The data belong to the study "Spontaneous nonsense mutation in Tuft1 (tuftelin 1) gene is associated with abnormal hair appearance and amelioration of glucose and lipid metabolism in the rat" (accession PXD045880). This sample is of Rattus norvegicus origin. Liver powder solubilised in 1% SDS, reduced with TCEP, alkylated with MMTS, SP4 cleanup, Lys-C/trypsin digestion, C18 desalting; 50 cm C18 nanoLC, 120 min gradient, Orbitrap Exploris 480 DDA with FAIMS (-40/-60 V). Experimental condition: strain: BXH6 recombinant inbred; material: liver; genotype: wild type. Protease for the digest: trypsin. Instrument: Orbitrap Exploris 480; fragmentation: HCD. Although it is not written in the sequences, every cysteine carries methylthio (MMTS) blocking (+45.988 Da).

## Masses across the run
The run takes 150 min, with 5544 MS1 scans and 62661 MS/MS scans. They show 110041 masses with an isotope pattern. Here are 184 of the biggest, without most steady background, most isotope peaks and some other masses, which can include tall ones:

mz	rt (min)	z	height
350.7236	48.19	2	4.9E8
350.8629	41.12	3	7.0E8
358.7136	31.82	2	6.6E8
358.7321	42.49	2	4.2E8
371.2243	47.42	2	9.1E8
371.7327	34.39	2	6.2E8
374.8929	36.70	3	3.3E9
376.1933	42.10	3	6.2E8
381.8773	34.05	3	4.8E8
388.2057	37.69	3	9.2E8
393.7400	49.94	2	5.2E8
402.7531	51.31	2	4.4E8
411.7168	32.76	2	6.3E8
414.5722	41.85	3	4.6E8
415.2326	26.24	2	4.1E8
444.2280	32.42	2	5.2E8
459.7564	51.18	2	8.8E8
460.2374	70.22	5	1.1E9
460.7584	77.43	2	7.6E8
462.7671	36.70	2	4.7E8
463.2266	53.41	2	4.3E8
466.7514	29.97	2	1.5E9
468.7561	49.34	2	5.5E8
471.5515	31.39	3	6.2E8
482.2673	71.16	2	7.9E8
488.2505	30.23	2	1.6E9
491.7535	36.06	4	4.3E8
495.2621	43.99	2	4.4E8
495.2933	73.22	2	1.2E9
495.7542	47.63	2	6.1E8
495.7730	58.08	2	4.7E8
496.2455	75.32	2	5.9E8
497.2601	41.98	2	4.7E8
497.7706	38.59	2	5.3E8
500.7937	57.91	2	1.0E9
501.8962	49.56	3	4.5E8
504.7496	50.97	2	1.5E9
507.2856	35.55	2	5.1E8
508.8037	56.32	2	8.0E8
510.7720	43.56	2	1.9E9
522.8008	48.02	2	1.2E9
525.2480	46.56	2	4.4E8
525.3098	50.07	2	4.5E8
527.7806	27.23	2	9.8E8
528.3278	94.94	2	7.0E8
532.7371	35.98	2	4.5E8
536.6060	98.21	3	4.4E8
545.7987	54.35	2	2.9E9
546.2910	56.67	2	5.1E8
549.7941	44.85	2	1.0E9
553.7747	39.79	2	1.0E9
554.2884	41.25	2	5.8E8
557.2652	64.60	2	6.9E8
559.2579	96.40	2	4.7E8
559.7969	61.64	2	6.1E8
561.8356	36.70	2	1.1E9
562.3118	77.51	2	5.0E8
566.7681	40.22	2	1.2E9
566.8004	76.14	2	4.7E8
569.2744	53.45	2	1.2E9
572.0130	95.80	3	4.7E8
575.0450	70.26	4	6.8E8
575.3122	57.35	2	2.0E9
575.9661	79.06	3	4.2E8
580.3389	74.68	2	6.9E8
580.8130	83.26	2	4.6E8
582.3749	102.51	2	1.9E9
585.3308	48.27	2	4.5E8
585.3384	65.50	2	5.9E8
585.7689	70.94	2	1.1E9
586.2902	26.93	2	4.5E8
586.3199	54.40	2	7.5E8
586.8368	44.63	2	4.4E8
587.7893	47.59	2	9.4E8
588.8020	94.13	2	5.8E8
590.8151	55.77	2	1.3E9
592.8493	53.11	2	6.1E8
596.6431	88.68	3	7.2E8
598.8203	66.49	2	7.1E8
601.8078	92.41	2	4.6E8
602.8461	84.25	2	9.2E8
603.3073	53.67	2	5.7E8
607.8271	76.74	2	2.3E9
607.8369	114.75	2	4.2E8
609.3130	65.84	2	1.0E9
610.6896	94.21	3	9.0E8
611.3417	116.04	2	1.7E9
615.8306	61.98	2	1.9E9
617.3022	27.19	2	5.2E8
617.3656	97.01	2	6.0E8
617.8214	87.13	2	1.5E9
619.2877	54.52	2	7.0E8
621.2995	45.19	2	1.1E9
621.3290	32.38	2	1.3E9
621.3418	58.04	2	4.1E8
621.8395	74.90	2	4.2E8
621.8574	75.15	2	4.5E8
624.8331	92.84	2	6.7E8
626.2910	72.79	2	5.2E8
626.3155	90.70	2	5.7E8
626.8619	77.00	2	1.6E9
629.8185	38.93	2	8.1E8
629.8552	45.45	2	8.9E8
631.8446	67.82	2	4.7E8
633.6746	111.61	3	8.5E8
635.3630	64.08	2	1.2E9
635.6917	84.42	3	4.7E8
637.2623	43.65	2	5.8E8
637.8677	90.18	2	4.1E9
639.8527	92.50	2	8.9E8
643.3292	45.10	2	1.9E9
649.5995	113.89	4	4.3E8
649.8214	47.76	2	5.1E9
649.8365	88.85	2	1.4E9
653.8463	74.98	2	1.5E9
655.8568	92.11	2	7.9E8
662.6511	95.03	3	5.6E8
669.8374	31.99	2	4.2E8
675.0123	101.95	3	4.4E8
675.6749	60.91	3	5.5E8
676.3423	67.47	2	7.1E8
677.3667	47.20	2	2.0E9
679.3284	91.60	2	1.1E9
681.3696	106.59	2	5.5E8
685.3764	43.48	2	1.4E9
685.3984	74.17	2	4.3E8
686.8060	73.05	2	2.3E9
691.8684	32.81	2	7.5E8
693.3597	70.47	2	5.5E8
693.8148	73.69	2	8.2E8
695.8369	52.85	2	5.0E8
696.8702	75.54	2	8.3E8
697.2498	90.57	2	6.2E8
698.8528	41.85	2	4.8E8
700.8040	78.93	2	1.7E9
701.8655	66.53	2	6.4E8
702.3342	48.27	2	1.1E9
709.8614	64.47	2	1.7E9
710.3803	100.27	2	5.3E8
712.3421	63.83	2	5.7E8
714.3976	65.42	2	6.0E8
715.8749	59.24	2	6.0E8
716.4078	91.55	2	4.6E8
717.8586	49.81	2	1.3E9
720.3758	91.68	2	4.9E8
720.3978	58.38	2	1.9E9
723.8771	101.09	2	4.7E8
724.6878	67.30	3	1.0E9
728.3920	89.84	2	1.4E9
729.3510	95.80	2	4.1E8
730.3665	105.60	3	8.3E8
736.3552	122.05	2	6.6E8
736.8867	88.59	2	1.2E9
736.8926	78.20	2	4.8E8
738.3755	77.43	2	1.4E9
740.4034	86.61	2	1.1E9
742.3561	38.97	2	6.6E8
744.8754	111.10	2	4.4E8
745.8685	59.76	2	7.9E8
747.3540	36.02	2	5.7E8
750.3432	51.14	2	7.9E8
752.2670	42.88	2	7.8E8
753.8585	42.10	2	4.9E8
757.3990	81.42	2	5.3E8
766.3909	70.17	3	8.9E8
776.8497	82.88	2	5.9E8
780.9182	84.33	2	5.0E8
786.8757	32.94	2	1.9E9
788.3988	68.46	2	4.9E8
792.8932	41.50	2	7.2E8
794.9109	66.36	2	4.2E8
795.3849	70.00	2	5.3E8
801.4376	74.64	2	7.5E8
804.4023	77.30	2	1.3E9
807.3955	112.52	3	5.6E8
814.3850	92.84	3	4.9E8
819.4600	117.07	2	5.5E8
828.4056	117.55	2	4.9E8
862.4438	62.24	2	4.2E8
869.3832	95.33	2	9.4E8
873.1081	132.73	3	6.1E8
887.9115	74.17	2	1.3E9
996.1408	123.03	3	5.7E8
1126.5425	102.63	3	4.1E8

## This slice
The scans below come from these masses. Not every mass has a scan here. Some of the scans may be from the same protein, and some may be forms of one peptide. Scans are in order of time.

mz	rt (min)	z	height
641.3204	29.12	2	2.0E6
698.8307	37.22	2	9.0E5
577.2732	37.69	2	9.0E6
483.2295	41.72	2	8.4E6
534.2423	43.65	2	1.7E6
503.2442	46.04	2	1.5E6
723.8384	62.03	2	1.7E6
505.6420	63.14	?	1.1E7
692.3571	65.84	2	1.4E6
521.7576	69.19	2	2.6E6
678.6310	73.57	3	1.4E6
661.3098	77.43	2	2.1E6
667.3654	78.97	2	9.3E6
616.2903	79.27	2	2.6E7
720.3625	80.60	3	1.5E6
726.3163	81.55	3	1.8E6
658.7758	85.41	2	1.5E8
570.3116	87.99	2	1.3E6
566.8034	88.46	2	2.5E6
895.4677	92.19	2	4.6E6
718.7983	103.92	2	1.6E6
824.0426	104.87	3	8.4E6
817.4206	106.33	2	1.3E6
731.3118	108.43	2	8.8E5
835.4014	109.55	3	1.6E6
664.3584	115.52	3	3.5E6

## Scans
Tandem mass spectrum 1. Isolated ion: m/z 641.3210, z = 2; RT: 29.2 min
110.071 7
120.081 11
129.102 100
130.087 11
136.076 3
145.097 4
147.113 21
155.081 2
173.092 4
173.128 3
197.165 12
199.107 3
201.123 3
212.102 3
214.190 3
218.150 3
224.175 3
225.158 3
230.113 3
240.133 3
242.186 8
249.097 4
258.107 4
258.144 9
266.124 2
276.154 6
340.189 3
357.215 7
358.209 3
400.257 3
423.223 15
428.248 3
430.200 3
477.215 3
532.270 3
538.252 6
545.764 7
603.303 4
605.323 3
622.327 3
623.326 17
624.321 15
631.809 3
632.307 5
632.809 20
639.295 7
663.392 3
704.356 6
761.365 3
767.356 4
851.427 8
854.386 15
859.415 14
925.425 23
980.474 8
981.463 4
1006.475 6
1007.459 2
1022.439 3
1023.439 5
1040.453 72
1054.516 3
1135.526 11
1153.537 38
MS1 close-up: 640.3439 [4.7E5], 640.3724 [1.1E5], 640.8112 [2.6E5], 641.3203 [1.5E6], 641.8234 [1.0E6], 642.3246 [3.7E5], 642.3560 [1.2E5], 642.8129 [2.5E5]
Identified fragments: y1 +K = 147.113, y2 +E = 276.154, y3 +F = 423.223, y4 +D = 538.252, y5 +T = 639.295, y6 +Q = 767.356, y7 +S = 854.386, y8 +A = 925.425, y9 +D = 1040.453, y10 +I = 1153.537, b2 +KI = 242.186, b3 +D = 357.215, b4 +A = 428.248, b5++ +S = 258.144, b8 +QTD = 859.415, b9 +F = 1006.475, b10 +E = 1135.526, y1-H2O = 129.102, y1-NH3 = 130.087, y9-H2O = 1022.439, b2-H2O = 224.175, b2-NH3 = 225.158, b3-NH3 = 340.189, a2 = 214.190, a4 = 400.257, parent-H2O++ = 632.307, parent-NH3++ = 632.809, int. QT-H2O = 212.102, int. QT = 230.113, F immonium = 120.081
Shortlist:
#1 KIDASQTDFEK [very strong, 99%]
Source protein: Protein transport protein Sec31A (Sec31a, Q9Z2Q1)
Looks chimeric with: ATQEFTANAEAK (2+), giving b2 = 173.092, y2 = 218.150, y5 = 532.270, y7 = 704.356, y8 = 851.427, y9 = 980.474

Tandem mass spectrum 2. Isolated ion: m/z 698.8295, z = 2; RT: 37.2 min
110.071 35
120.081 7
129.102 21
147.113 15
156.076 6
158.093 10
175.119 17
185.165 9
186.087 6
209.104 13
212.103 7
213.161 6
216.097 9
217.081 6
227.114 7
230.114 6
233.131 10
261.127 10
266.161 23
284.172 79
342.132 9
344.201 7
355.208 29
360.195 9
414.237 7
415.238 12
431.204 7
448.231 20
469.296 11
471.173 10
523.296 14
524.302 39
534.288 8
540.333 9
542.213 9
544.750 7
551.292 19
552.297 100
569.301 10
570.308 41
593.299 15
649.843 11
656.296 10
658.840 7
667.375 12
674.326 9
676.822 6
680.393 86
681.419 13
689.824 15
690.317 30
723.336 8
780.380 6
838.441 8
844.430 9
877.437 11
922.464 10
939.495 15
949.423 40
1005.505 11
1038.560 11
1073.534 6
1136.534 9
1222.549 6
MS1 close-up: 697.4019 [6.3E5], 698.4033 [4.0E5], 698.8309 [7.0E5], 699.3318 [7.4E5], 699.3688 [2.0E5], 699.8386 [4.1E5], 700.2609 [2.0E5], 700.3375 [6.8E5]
Identified fragments: y1 +R = 175.119, y6 = 723.336, y8 +PE = 949.423, b4 = 448.231, b6 +PE = 674.326, b8 +AV = 844.430, b10 +TQ = 1073.534, b11 +C = 1222.549, y1-NH3 = 158.093, y9-NH3++ = 544.750, b4-NH3 = 431.204, parent-H2O++ = 689.824, parent-NH3++ = 690.317, F immonium = 120.081
Shortlist:
#1 FGSRPEAVTQCR [strong, 90%]
Source protein: LIM domain and actin-binding protein 1 (Lima1, F1LR10)

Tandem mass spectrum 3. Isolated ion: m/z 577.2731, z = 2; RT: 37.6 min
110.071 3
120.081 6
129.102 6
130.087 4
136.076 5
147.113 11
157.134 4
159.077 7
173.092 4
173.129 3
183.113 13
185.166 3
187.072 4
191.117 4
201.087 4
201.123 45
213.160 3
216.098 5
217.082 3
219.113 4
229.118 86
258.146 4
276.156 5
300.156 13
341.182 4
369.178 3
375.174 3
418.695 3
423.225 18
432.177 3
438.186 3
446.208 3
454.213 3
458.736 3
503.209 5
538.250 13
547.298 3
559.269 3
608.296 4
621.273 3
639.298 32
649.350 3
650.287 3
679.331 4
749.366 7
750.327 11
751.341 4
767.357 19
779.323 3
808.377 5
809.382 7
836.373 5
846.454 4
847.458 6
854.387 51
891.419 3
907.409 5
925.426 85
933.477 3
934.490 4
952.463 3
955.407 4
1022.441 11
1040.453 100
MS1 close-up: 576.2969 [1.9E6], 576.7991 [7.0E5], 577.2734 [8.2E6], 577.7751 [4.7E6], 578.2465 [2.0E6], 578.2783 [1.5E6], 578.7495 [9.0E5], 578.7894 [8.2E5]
Relative to scan 1, this peptide measures about 128.10 Da lighter. The peaks in common include scan 1's y2, y3, y4, y5, y6, y7, y8 and y9. Moved by the same mass: scan 1's b3 to 229.118 (b2 here), b4 to 300.156 (b3 here).
Identified fragments: y1 +K = 147.113, y2 +E = 276.156, y3 +F = 423.225, y4 +D = 538.250, y5 +T = 639.298, y6 +Q = 767.357, y7 +S = 854.387, y8 +A = 925.426, y9 +D = 1040.453, b2 +ID = 229.118, b3 +A = 300.156, y1-H2O = 129.102, y1-NH3 = 130.087, y2-H2O = 258.146, y6-NH3 = 750.327, y6-H2O++ = 375.174, y7-H2O = 836.373, y7-H2O++ = 418.695, y8-H2O = 907.409, y8-H2O++ = 454.213, y9-H2O = 1022.441, b4-H2O = 369.178, a2 = 201.123, int. AS = 159.077, int. DA = 187.072, int. SQ = 216.098, int. TD = 217.082, F immonium = 120.081
Shortlist:
#1 IDASQTDFEK [very strong, 99%]
Source protein: Protein transport protein Sec31A (Sec31a, Q9Z2Q1)

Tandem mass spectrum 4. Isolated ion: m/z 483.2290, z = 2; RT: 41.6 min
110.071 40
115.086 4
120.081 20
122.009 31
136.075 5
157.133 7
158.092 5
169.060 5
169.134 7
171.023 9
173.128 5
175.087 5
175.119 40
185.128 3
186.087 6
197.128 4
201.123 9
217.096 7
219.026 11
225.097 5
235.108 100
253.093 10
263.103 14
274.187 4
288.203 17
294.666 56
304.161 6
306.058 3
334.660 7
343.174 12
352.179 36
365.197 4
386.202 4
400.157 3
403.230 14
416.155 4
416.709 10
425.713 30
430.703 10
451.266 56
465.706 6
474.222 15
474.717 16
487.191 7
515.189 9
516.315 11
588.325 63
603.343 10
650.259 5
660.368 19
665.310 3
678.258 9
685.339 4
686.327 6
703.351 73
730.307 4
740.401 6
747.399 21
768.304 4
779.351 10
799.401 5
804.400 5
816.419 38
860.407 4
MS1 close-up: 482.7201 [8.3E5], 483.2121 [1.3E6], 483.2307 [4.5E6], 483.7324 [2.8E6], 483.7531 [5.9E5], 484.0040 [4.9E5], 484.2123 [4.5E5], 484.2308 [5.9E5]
Identified fragments: y1 +R = 175.119, y2 +I = 288.203, y3 +Y = 451.266, y4 +H = 588.325, y4++ = 294.666, y5 +D = 703.351, y5++ = 352.179, y6++ +F = 425.713, b2 +DF = 263.103, b4 +DH = 515.189, b5 +Y = 678.258, y1-NH3 = 158.092, y5-H2O = 685.339, y5-NH3 = 686.327, y5-H2O++ = 343.174, y6-H2O++ = 416.709, a2 = 235.108, a4 = 487.191, a5 = 650.259, parent-H2O++ = 474.222, parent-NH3++ = 474.717, int. DH-CO = 225.097, int. DH = 253.093, int. DHY = 416.155, H immonium = 110.071, F immonium = 120.081, Y immonium = 136.075
Shortlist:
#1 DFDHYIR [very strong, 99%]
Source protein: Kynurenine--oxoglutarate transaminase 1 (Kyat1, Q08415)

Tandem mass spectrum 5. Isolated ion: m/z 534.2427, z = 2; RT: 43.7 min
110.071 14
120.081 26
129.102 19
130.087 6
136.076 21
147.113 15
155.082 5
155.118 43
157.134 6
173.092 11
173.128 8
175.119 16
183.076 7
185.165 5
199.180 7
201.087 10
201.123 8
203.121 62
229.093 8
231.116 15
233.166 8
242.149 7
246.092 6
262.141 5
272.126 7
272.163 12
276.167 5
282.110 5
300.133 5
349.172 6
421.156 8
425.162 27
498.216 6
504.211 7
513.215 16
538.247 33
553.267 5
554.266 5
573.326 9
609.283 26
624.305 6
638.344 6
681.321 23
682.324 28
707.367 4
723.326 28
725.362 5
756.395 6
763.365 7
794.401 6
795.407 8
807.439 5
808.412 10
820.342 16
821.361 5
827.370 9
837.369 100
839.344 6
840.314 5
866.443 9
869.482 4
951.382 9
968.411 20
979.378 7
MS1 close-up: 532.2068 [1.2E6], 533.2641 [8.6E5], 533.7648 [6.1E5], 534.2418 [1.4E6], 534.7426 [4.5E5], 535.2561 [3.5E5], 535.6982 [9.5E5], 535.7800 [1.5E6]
Identified fragments: y1 +R = 175.119, y2 +T = 276.167, y3 +C = 425.162, y4 +I = 538.247, y5 +A = 609.283, y6 +N = 723.326, y7 +N = 837.369, y8 +M = 968.411, b2 +VM = 231.116, y7-NH3 = 820.342, y8-NH3 = 951.382, b5-NH3 = 513.215, a2 = 203.121, int. NN = 229.093, int. MN = 246.092
Shortlist:
#1 VMNNAICTR [very strong, 99%]
Source protein: Fatty acid-binding protein 5 (Fabp5, P55053)
Looks chimeric with: EAALGAGFSDK (2+), giving y1 = 147.113, b2 = 201.087, y2 = 262.141, b3 = 272.126, y3 = 349.172, y7 = 681.321, y8 = 794.401

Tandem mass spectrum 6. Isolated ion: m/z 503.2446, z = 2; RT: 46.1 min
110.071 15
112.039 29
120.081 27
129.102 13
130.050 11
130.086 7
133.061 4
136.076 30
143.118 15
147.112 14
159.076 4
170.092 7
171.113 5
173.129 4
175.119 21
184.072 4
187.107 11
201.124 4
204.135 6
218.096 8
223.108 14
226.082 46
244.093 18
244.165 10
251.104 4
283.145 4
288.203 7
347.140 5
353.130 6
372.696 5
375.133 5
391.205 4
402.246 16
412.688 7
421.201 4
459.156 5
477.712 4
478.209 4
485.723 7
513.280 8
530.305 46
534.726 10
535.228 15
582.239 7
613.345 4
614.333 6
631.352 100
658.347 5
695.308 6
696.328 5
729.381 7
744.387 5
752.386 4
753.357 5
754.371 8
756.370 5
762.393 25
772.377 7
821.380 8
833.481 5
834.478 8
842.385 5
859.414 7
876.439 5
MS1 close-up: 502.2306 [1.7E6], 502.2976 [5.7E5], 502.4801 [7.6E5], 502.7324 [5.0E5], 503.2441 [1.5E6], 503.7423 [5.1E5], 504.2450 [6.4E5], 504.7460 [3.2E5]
Identified fragments: y1 +R = 175.119, y2 +L = 288.203, y3 +N = 402.246, y4 +Q = 530.305, y5 +T = 631.352, y6 +M = 762.393, y7 +N = 876.439, b1 +(+42.01)-S = 130.050, b2 +N = 244.093, b3 +M = 375.133, y4-NH3 = 513.280, y5-H2O = 613.345, y6-H2O = 744.387, y6-H2O++ = 372.696, y7-NH3 = 859.414, b2-H2O = 226.082, b4-NH3 = 459.156, a3 = 347.140
Shortlist:
#1 (+42.01)-SNMTQNLR [very strong, 99%]
Source protein: Acyl-coenzyme A thioesterase 13 (Acot13, A6KLF5)

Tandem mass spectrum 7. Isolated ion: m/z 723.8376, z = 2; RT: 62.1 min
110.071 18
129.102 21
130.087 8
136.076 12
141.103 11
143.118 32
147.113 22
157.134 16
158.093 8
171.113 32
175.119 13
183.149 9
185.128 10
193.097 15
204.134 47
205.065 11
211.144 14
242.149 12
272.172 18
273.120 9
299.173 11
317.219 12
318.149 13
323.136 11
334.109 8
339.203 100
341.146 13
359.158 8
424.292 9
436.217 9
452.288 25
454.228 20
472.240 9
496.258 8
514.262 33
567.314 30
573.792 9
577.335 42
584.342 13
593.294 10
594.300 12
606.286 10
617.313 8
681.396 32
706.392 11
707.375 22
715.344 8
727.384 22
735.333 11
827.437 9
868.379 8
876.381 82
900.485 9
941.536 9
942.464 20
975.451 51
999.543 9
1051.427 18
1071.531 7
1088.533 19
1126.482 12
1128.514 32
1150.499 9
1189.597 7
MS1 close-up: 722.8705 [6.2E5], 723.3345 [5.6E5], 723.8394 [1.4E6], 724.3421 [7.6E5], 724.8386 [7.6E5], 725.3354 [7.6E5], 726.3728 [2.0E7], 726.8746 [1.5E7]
Identified fragments: y1 +K = 147.113, y2 +G = 204.134, y3 +I = 317.219, y5 +PY = 577.335, y7 +SY = 827.437, y8 +D = 942.464, y10 +GE = 1128.514, b2 +GI = 171.113, b3 +M(+15.99) = 318.149, y1-H2O = 129.102, y1-NH3 = 130.087, a2 = 143.118, int. M(+15.99)GE = 334.109, Y immonium = 136.076
Shortlist:
#1 GIM(+15.99)GEDSYPYIGK isolated at M+1 [strong, 90%]
Source protein: Pro-cathepsin H (Ctsh, P00786)

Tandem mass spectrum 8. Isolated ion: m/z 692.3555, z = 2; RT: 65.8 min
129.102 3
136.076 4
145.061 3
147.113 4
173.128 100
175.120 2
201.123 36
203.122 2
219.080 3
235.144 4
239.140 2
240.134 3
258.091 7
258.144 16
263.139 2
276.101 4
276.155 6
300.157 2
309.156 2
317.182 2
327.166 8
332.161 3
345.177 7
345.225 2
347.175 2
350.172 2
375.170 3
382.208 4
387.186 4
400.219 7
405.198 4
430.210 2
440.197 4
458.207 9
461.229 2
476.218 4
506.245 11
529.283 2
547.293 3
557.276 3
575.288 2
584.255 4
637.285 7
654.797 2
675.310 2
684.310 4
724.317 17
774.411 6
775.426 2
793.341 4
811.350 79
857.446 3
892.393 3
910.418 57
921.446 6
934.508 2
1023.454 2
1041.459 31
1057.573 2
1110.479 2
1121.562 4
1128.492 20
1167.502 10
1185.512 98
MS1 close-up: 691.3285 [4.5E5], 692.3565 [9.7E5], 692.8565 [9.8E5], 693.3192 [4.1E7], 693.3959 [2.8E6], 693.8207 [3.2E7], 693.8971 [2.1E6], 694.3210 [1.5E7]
Identified fragments: y1 +R = 175.120, y3 +GL = 345.225, y8 = 774.411, y9 +M(+15.99) = 921.446, y9++ = 461.229, y11 +SI = 1121.562, b2 +VY = 263.139, b3 +S = 350.172, y9-CH4SO = 857.446, b3-H2O = 332.161, a2 = 235.144, Y immonium = 136.076
Shortlist:
#1 VYSIM(+15.99)GGSIDGLR [very strong, 99%]
Source protein: Protein transport protein Sec31A (Sec31a, Q9Z2Q1)

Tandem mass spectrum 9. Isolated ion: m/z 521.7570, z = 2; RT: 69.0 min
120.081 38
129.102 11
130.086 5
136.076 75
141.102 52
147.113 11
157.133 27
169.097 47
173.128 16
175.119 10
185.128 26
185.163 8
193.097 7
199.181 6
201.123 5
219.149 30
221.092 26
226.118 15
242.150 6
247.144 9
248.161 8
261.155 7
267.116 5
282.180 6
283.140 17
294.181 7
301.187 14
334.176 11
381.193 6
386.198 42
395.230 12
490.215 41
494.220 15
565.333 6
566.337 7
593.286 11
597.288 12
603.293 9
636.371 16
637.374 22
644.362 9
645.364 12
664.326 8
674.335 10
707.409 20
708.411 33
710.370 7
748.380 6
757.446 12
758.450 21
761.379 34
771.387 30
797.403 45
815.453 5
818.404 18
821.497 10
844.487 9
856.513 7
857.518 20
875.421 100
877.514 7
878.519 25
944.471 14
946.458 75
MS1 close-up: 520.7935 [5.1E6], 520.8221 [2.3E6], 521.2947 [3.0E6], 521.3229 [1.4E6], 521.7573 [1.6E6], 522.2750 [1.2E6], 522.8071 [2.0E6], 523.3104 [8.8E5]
Identified fragments: y1 +K = 147.113, y4 +PPC = 490.215, y5 +L = 603.293, y6 +A = 674.335, y7 +P = 771.387, y7++ = 386.198, y1-H2O = 129.102, y1-NH3 = 130.086
Shortlist:
#1 GDVPALPPCK [strong, 90%]
Source protein: Mitochondrial-processing peptidase subunit beta (Pmpcb, Q03346)
Looks chimeric with: VFSLSSEFK (2+), giving b2 = 247.144, y2 = 294.181, b3 = 334.176, y5 = 597.288, y6 = 710.370, y7 = 797.403, y8 = 944.471

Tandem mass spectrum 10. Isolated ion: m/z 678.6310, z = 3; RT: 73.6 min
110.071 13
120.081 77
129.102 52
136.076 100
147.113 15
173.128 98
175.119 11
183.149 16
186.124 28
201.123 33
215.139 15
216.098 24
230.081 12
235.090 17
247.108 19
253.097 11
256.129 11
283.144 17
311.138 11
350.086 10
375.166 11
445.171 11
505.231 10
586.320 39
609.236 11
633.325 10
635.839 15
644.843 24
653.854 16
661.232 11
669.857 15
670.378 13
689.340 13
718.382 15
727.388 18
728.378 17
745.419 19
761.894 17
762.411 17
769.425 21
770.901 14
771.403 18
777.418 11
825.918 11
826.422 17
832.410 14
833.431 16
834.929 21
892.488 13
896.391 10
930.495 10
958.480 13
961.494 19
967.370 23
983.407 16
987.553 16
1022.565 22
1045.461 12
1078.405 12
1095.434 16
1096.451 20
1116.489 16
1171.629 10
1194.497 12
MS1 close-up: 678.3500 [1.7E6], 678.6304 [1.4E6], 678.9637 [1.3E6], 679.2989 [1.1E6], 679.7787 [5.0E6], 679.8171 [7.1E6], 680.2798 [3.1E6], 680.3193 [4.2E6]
Identified fragments: y1 +K = 147.113, y6 = 689.340, y8 +CE = 967.370, y9 +Q = 1095.434, y10 +V = 1194.497, b2 +TV = 201.123, y1-H2O = 129.102, y9-NH3 = 1078.405, a2 = 173.128, H immonium = 110.071, F immonium = 120.081, Y immonium = 136.076
Shortlist:
#1 TVYFAEEVQCEGNSFHK [strong, 90%]
Source protein: Cysteine and glycine-rich protein 1 (Csrp1, P47875)

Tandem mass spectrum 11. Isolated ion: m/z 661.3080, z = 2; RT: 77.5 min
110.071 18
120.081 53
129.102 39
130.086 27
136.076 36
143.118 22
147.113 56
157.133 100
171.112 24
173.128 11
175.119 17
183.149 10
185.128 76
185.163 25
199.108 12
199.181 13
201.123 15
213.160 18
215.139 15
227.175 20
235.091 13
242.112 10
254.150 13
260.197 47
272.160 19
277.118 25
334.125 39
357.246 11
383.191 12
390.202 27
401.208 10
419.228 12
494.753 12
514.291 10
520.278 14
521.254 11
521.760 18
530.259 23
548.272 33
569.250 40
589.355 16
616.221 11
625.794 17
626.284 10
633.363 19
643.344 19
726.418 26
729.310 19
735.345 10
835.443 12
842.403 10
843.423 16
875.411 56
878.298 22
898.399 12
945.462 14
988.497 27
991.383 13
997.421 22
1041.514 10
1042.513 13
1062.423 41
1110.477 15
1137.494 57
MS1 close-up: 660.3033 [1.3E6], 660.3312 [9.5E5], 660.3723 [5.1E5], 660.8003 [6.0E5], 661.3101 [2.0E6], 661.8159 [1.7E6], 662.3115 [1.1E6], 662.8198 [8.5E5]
Identified fragments: y1 +K = 147.113, y2 +I = 260.197, y5 +TVE = 589.355, y6 +H = 726.418, y7 +C = 875.411, y8 +L = 988.497, y8++ = 494.753, y9 +C = 1137.494, y9++ = 569.250, y10++ +L = 625.794, b2 +AL = 185.128, b3 +C = 334.125, b9 = 1062.423, y1-H2O = 129.102, y1-NH3 = 130.086, a2 = 157.133, int. TV-CO = 173.128, int. TV = 201.123, H immonium = 110.071
Shortlist:
#1 ALCLCHTVEIK [very strong, 99%]
Source protein: Phospholipid-transporting ATPase (Atp11c, D3ZFC5)

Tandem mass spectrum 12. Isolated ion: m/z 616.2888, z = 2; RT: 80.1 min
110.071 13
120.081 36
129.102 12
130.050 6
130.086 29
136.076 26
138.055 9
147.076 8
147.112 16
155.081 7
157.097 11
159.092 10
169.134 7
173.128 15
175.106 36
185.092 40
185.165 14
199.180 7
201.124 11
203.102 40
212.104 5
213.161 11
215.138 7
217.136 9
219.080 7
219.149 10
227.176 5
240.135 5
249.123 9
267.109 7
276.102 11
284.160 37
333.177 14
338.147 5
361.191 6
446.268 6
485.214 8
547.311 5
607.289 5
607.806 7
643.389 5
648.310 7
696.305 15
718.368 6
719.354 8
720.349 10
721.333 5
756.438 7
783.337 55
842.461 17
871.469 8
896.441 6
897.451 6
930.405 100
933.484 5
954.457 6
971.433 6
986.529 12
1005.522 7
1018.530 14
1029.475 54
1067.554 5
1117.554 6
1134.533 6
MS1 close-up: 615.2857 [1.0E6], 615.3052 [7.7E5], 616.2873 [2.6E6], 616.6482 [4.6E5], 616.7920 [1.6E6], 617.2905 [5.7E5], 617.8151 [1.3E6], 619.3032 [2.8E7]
Identified fragments: y1 +K = 147.112, y3 +GE = 333.177, y5 +TL = 547.311, y6 +C = 696.305, y7 +S = 783.337, y8 +F = 930.405, y9 +V = 1029.475, b2 +TT = 203.102, y1-H2O = 129.102, y1-NH3 = 130.086, b2-H2O = 185.092, b3-H2O = 284.160, a2 = 175.106, parent-H2O++ = 607.289, int. TV-CO = 173.128, int. TV = 201.124, int. TL = 215.138, F immonium = 120.081
Shortlist:
#1 TTVFSCTLGEK [very strong, 99%]
Source protein: Fatty acid-binding protein 5 (Fabp5, P55053)

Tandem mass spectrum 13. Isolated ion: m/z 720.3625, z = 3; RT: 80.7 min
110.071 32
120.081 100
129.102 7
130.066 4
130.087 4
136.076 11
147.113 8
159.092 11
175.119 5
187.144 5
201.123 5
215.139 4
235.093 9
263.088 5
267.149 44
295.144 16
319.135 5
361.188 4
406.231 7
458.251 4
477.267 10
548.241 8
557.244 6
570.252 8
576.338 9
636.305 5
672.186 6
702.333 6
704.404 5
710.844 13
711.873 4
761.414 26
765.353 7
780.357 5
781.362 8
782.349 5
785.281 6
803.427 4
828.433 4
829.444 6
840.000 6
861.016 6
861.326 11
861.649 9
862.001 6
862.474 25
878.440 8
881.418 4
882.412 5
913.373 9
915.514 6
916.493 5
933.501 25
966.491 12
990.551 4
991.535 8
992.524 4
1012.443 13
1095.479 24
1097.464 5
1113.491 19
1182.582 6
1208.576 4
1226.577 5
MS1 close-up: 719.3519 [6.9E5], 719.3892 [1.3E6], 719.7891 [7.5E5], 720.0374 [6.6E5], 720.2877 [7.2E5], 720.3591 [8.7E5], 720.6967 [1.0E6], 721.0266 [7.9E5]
Identified fragments: y1 +K = 147.113, y4 +GTT = 406.231, y5 +A = 477.267, y6 +V = 576.338, y7 +Q = 704.404, y8 +G = 761.414, y9 +T = 862.474, y10 +A = 933.501, b2 +CL = 263.088, b5 +AVH = 570.252, b8 +PDM = 913.373, b9 +V = 1012.443, b10 +T = 1113.491, b10++ = 557.244, b11 +I = 1226.577, y1-H2O = 129.102, y1-NH3 = 130.087, y10-H2O++ = 458.251, b10-H2O = 1095.479, b10-H2O++ = 548.241, b11-H2O = 1208.576, a2 = 235.093, H immonium = 110.071
Shortlist:
#1 CLAVHPDMVTIATGQVAGTTK [very strong, 99%]
Source protein: Echinoderm microtubule-associated protein-like 2 (Eml2, Q6P6T4)

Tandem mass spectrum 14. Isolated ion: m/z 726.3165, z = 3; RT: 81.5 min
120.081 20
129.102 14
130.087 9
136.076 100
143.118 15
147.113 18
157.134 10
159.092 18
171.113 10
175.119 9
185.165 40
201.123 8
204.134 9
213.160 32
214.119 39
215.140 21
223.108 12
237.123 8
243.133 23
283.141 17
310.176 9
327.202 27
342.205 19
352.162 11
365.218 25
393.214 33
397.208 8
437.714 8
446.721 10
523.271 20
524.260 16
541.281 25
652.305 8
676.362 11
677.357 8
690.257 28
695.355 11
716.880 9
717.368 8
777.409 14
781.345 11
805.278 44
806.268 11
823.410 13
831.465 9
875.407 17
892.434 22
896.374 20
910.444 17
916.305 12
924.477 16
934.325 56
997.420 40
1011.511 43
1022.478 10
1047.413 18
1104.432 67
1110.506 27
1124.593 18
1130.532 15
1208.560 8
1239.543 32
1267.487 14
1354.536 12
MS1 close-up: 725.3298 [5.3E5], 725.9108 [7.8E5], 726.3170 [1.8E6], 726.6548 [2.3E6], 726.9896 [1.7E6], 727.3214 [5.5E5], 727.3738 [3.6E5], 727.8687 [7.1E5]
Identified fragments: y1 +K = 147.113, y2 +Y = 310.176, y3 +S = 397.208, y6 +GSC = 690.257, y7 +D = 805.278, y8 +E = 934.325, y9 +L = 1047.413, y10 +G = 1104.432, y11 +Y = 1267.487, y12 +S = 1354.536, b5 = 541.281, b7 +PG = 695.355, b8 +Q = 823.410, b9 +S = 910.444, b11 +YG = 1130.532, y1-H2O = 129.102, y1-NH3 = 130.087, y8-H2O = 916.305, b4-NH3 = 393.214, b5-H2O = 523.271, b5-NH3 = 524.260, b9-H2O = 892.434, int. GL-CO = 143.118, int. GL = 171.113, int. LE-CO = 215.140, int. LE = 243.133, int. PGQ = 283.141, Y immonium = 136.076
Shortlist:
#1 QPAIMPGQSYGLEDGSCSYK [very strong, 99%]
Source protein: Heterogeneous nuclear ribonucleoprotein L (Hnrnpl, F1LQ48)
Looks chimeric with: VNLLSFTGSTQVGK (2+), giving y2 = 204.134, b2 = 214.119, b3 = 327.202, y7 = 676.362, y8 = 777.409, y9 = 924.477, y10 = 1011.511, y11 = 1124.593

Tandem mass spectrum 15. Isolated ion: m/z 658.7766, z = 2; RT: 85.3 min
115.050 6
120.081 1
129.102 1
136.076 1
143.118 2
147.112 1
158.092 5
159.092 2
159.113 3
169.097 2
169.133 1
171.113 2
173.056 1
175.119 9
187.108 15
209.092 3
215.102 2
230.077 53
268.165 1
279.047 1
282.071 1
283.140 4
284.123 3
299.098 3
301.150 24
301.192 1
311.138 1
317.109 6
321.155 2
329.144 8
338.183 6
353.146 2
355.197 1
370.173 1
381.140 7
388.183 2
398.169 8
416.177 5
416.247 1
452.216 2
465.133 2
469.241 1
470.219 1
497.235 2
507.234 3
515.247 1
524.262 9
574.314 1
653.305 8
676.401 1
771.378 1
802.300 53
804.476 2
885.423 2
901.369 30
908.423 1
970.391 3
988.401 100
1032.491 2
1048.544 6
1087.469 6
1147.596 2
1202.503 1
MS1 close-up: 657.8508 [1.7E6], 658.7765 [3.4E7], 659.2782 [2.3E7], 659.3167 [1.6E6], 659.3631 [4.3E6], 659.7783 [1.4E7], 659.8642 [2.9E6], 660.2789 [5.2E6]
Identified fragments: y1 +R = 175.119, y2 +Y = 338.183, y3 +W = 524.262, y4 +E = 653.305, y5 +C = 802.300, y6 +V = 901.369, y7 +S = 988.401, y8 +V = 1087.469, y9 +D = 1202.503, b2 +GG = 115.050, b3 +D = 230.077, b4 +V = 329.144, b5 +S = 416.177, b6 +V = 515.247, y1-NH3 = 158.092, y2-NH3 = 321.155, y3-NH3 = 507.234, y7-H2O = 970.391, b4-H2O = 311.138, b5-H2O = 398.169, b6-H2O = 497.235, a4 = 301.150, a5 = 388.183, int. VS-CO = 159.113, int. VS-H2O = 169.097, int. GD = 173.056, int. VS = 187.108, int. DV = 215.102, int. CE = 279.047, Y immonium = 136.076, W immonium = 159.092
Shortlist:
#1 GGDVSVCEWYR [very strong, 99%]
Source protein: RCG63044 (rCG_63044, A6HV08)

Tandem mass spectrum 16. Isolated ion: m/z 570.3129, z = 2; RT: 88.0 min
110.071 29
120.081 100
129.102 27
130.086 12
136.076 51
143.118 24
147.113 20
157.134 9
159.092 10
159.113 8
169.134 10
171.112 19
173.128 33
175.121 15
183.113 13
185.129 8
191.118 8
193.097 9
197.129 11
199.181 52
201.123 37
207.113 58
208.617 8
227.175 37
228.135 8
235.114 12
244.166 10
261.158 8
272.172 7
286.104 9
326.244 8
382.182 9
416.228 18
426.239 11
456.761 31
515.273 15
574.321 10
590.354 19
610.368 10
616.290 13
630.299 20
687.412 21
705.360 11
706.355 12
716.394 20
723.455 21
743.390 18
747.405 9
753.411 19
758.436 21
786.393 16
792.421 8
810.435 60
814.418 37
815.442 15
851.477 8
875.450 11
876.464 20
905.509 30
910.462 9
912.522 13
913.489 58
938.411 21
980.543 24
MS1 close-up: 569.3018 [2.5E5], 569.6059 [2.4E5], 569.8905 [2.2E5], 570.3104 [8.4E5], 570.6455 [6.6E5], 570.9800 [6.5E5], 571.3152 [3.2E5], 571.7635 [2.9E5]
Identified fragments: y1 +K = 147.113, y2 +N = 261.158, y5 +ELA = 574.321, y6 +L = 687.412, y7 +A = 758.436, y8 +F = 905.509, b3 +SFF = 382.182, y1-H2O = 129.102, y1-NH3 = 130.086, a2 = 207.113, F immonium = 120.081
Shortlist:
#1 SFFALELANK [very strong, 99%]
Source protein: Tyrosine-protein phosphatase non-receptor type 21 (Ptpn21, Q62728)

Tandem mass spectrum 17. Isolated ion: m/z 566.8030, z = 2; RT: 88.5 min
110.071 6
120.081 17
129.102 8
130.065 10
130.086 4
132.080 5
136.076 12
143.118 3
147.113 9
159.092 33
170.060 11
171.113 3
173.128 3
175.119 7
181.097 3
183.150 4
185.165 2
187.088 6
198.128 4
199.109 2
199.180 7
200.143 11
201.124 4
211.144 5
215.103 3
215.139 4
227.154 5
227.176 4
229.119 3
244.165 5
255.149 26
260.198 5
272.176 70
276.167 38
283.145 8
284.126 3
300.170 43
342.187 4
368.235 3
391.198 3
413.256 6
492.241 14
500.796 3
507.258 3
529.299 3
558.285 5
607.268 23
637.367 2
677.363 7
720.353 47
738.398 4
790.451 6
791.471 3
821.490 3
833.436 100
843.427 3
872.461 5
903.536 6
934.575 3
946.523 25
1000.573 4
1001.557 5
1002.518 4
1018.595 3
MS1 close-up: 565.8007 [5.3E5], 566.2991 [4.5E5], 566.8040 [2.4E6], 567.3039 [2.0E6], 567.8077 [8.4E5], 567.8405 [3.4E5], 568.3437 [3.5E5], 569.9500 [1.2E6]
Identified fragments: y1 +R = 175.119, y2 +T = 276.167, y3 +D = 391.198, y4 +T = 492.241, y5 +D = 607.268, y6 +L = 720.353, y7 +L = 833.436, y8 +L = 946.523, b2 +WL = 300.170, b3 +L = 413.256, a2 = 272.176, parent-NH3++ = 558.285, int. LL-CO = 199.180, int. LD-CO = 201.124, int. LL = 227.176, int. LD = 229.119, W immonium = 159.092
Shortlist:
#1 WLLLDTDTR [very strong, 99%]
Source protein: Echinoderm microtubule-associated protein-like 2 (Eml2, Q6P6T4)

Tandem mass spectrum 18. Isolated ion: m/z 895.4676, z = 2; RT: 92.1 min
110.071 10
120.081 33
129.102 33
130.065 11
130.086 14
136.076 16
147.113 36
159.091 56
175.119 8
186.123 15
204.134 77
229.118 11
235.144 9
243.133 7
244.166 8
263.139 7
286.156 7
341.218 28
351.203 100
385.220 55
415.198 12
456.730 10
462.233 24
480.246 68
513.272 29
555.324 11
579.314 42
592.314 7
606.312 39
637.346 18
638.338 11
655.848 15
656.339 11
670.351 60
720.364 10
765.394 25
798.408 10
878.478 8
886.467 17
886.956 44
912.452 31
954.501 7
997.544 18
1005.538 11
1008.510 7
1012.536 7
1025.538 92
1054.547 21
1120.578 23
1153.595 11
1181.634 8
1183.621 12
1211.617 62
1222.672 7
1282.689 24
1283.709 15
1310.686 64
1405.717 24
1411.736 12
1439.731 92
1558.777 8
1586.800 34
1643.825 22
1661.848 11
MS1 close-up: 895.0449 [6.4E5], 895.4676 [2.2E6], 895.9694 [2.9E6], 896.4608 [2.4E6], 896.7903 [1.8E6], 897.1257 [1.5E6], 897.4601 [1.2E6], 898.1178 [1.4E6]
Identified fragments: y1 +K = 147.113, y2 +G = 204.134, y3 +F = 351.203, y4 +E = 480.246, y5 +V = 579.314, y6 +W = 765.394, y7 +L = 878.478, y9 +QN = 1120.578, y12 +GID = 1405.717, b3 +RLD = 385.220, b5 +GI = 555.324, b6 +D = 670.351, b7 +Q = 798.408, b8 +N = 912.452, b8++ = 456.730, b9 +L = 1025.538, b9++ = 513.272, b10 +W = 1211.617, b10++ = 606.312, b11 +V = 1310.686, b11++ = 655.848, b12 +E = 1439.731, b12++ = 720.364, b13 +F = 1586.800, b14 +G = 1643.825, y1-H2O = 129.102, y1-NH3 = 130.086, y2-H2O = 186.123, y4-H2O = 462.233, b9-NH3 = 1008.510, a9 = 997.544, a10 = 1183.621, a11 = 1282.689, a12 = 1411.736, parent-H2O++ = 886.467, parent-NH3++ = 886.956, int. LD = 229.118, int. WV = 286.156, int. WVE = 415.198, F immonium = 120.081, W immonium = 159.091
Shortlist:
#1 RLDGIDQNLWVEFGK [very strong, 99%]
Source protein: Kynurenine--oxoglutarate transaminase 1 (Kyat1, Q08415)

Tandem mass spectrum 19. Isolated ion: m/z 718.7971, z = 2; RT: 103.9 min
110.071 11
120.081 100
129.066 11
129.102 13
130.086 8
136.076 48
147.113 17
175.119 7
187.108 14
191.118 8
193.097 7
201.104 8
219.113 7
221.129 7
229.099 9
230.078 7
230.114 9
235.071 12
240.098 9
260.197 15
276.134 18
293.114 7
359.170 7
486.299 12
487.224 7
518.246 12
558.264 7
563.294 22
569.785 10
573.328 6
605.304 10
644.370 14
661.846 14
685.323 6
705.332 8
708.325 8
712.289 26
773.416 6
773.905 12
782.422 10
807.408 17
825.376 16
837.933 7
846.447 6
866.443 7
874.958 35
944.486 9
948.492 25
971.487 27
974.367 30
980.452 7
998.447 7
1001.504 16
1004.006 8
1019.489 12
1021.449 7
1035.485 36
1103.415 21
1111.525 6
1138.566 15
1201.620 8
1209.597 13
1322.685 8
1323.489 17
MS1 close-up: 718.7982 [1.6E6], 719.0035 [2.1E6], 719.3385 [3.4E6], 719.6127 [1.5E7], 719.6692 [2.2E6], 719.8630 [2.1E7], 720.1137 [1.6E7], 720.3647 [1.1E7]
Identified fragments: y1 +R = 175.119, y5 = 563.294, y6 +C = 712.289, y7 +L = 825.376, y8 +C = 974.367, y9 +E = 1103.415, y11 +GY = 1323.489, F immonium = 120.081, Y immonium = 136.076
Shortlist:
#1 IGYECLCPSGFR [very strong, 99%]
Source protein: Low-density lipoprotein receptor (Ldlr, P35952)

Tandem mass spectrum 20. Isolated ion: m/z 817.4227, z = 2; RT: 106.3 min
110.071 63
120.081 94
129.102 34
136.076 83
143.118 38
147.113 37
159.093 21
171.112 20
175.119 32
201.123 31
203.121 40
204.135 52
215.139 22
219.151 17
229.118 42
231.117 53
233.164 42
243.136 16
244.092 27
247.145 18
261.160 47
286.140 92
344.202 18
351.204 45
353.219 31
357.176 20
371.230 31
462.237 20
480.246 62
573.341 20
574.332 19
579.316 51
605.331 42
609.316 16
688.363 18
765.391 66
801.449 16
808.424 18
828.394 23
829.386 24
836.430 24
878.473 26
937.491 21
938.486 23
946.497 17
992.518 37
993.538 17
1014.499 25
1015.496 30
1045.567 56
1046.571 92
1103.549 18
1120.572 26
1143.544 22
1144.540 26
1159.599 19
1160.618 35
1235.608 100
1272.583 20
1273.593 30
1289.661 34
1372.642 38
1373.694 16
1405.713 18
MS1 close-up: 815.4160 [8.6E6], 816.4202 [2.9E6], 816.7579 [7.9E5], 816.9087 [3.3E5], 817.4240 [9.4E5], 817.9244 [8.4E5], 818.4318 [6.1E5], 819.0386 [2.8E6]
Against scan 18, the neutral mass is about 156.09 Da lighter. Shared peaks include that scan's y2, y3, y4, y5, y6, y7, y9 and y12.
Identified fragments: y1 +K = 147.113, y2 +G = 204.135, y3 +F = 351.204, y4 +E = 480.246, y5 +V = 579.316, y6 +W = 765.391, y7 +L = 878.473, y8 +N = 992.518, y9 +Q = 1120.572, y10 +D = 1235.608, y12 +GI = 1405.713, b2 +LD = 229.118, b3 +G = 286.140, y1-H2O = 129.102, y4-H2O = 462.237, y9-NH3 = 1103.549, a2 = 201.123, int. IDQ = 357.176, F immonium = 120.081, W immonium = 159.093
Shortlist:
#1 LDGIDQNLWVEFGK [strong, 90%]
Source protein: Kynurenine--oxoglutarate transaminase 1 (Kyat1, Q08415)

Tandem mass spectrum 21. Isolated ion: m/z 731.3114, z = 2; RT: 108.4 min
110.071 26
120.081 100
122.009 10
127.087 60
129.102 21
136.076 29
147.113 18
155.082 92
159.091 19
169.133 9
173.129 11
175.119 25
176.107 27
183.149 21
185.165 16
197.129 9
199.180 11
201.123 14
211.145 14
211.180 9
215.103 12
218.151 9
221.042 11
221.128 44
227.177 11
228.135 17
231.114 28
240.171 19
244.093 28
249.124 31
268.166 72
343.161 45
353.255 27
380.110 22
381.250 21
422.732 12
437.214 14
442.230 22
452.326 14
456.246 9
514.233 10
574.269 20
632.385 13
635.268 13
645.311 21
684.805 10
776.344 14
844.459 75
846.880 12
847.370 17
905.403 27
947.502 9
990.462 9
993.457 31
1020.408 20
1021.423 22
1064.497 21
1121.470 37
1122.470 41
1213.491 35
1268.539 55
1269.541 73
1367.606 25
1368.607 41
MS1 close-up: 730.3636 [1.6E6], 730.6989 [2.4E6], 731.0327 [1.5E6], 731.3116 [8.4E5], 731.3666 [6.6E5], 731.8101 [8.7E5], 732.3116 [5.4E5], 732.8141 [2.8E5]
Identified fragments: y1 +K = 147.113, y2 +A = 218.151, y6 = 632.385, y8 +PD = 844.459, y8++ = 422.732, y9 +C = 993.457, y10 +A = 1064.497, y11 +C = 1213.491, b2 +FT = 249.124, y1-H2O = 129.102, y2-NH3 = 201.123, b2-H2O = 231.114, b3-H2O = 380.110, a2 = 221.128, int. PDGML = 514.233, F immonium = 120.081
Shortlist:
#1 FTCACPDGMLLAK [very strong, 99%]
Source protein: Low-density lipoprotein receptor (Ldlr, P35952)

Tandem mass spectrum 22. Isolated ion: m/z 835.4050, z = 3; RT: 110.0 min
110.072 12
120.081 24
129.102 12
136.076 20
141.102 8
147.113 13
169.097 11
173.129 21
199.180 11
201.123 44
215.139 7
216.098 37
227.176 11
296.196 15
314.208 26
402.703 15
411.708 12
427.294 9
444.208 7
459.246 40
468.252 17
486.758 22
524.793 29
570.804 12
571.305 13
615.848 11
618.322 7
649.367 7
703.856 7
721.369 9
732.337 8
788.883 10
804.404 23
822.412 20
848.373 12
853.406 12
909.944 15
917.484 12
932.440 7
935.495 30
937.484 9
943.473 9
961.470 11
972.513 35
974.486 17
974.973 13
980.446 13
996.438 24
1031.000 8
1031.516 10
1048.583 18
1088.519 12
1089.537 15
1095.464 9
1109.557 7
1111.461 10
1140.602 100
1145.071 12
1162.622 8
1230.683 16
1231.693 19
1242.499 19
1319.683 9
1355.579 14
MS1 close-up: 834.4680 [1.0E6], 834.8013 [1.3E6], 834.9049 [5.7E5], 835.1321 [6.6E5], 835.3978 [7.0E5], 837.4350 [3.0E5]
Identified fragments: y8 = 961.470, y10 +GA = 1089.537, y13++ +ENM = 732.337, y14++ +I = 788.883, y15++ +E = 853.406, y16++ +L = 909.944, y18++ +LE = 1031.000, y19++ +D = 1088.519, y20++ +L = 1145.071, b2 +SQ = 216.098, b4 +LD = 444.208, y8-H2O = 943.473, H immonium = 110.072, Y immonium = 136.076
Shortlist:
#1 SQLDLELEIENMGAHLNAYTSR [strong, 90%]
Source protein: Mitochondrial-processing peptidase subunit beta (Pmpcb, Q03346)

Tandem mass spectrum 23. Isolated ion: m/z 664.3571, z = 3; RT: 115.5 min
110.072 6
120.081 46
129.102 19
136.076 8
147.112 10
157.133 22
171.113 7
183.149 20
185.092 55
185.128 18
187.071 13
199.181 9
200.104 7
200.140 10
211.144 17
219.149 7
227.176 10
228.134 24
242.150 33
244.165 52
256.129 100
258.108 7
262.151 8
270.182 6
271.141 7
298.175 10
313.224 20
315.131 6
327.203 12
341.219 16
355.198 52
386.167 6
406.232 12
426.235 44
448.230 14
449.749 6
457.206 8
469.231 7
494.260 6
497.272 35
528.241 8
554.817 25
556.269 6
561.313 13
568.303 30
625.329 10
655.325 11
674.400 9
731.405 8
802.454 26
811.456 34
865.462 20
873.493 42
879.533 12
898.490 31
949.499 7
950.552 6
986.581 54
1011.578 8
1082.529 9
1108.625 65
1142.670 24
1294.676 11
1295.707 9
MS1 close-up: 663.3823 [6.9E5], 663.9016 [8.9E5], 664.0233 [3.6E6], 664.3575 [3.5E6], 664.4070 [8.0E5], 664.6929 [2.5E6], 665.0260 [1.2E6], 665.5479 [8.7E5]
Identified fragments: y2 +SR = 262.151, y6 = 731.405, b2 +NL = 228.134, b3 +V = 327.203, a2 = 200.140, F immonium = 120.081
Shortlist:
#1 NLVPLASDMTFAQEVISR [strong, 90%]
Source protein: Engulfment and cell motility protein 3 (Elmo3, Q499U2)

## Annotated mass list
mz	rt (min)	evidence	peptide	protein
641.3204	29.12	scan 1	KIDASQTDFEK	Sec31a
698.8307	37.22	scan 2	FGSRPEAVTQCR	Lima1
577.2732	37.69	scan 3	IDASQTDFEK	Sec31a
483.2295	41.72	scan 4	DFDHYIR	Kyat1
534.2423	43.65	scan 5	VMNNAICTR	Fabp5
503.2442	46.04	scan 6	(+42.01)-SNMTQNLR	Acot13
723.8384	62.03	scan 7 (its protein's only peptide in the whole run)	GIM(+15.99)GEDSYPYIGK isolated at M+1	Ctsh (rests on one peptide)
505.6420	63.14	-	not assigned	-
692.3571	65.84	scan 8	VYSIM(+15.99)GGSIDGLR	Sec31a
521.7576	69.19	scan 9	GDVPALPPCK	Pmpcb
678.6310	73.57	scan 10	TVYFAEEVQCEGNSFHK	Csrp1
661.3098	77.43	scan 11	ALCLCHTVEIK	Atp11c
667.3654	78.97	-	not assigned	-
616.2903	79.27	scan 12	TTVFSCTLGEK	Fabp5
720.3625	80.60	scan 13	CLAVHPDMVTIATGQVAGTTK	Eml2
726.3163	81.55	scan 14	QPAIMPGQSYGLEDGSCSYK	Hnrnpl
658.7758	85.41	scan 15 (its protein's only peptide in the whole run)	GGDVSVCEWYR	RCG63044 (A6HV08) (rests on one peptide)
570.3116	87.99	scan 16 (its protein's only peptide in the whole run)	SFFALELANK	Ptpn21 (rests on one peptide)
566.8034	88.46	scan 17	WLLLDTDTR	Eml2
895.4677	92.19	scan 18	RLDGIDQNLWVEFGK	Kyat1
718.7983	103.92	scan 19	IGYECLCPSGFR	Ldlr
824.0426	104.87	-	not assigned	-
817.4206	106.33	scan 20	LDGIDQNLWVEFGK	Kyat1
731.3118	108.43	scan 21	FTCACPDGMLLAK	Ldlr
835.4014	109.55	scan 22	SQLDLELEIENMGAHLNAYTSR	Pmpcb
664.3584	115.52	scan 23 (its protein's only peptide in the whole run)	NLVPLASDMTFAQEVISR	Elmo3 (rests on one peptide)

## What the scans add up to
- Scans 1, 3 and 8: 3 peptides of Protein transport protein Sec31A (Sec31a, Q9Z2Q1). These scans cover residues 330-342 and 460-470 of its 1249 residues.
- Scans 4, 18 and 20: 3 peptides of Kynurenine--oxoglutarate transaminase 1 (Kyat1, Q08415). These scans cover residues 9-23 and 392-398 of its 423 residues.
- Scans 5 and 12: 2 peptides of Fatty acid-binding protein 5 (Fabp5, P55053). These scans cover residues 62-72 and 121-129 of its 135 residues.
- Scans 9 and 22: 2 peptides of Mitochondrial-processing peptidase subunit beta (Pmpcb, Q03346). These scans cover residues 115-136 and 269-278 of its 489 residues.
- Scans 13 and 17: 2 peptides of Echinoderm microtubule-associated protein-like 2 (Eml2, Q6P6T4). These scans cover residues 110-130 and 442-450 of its 649 residues.
- Scans 19 and 21: 2 peptides of Low-density lipoprotein receptor (Ldlr, P35952). These scans cover residues 335-346 and 694-706 of its 879 residues.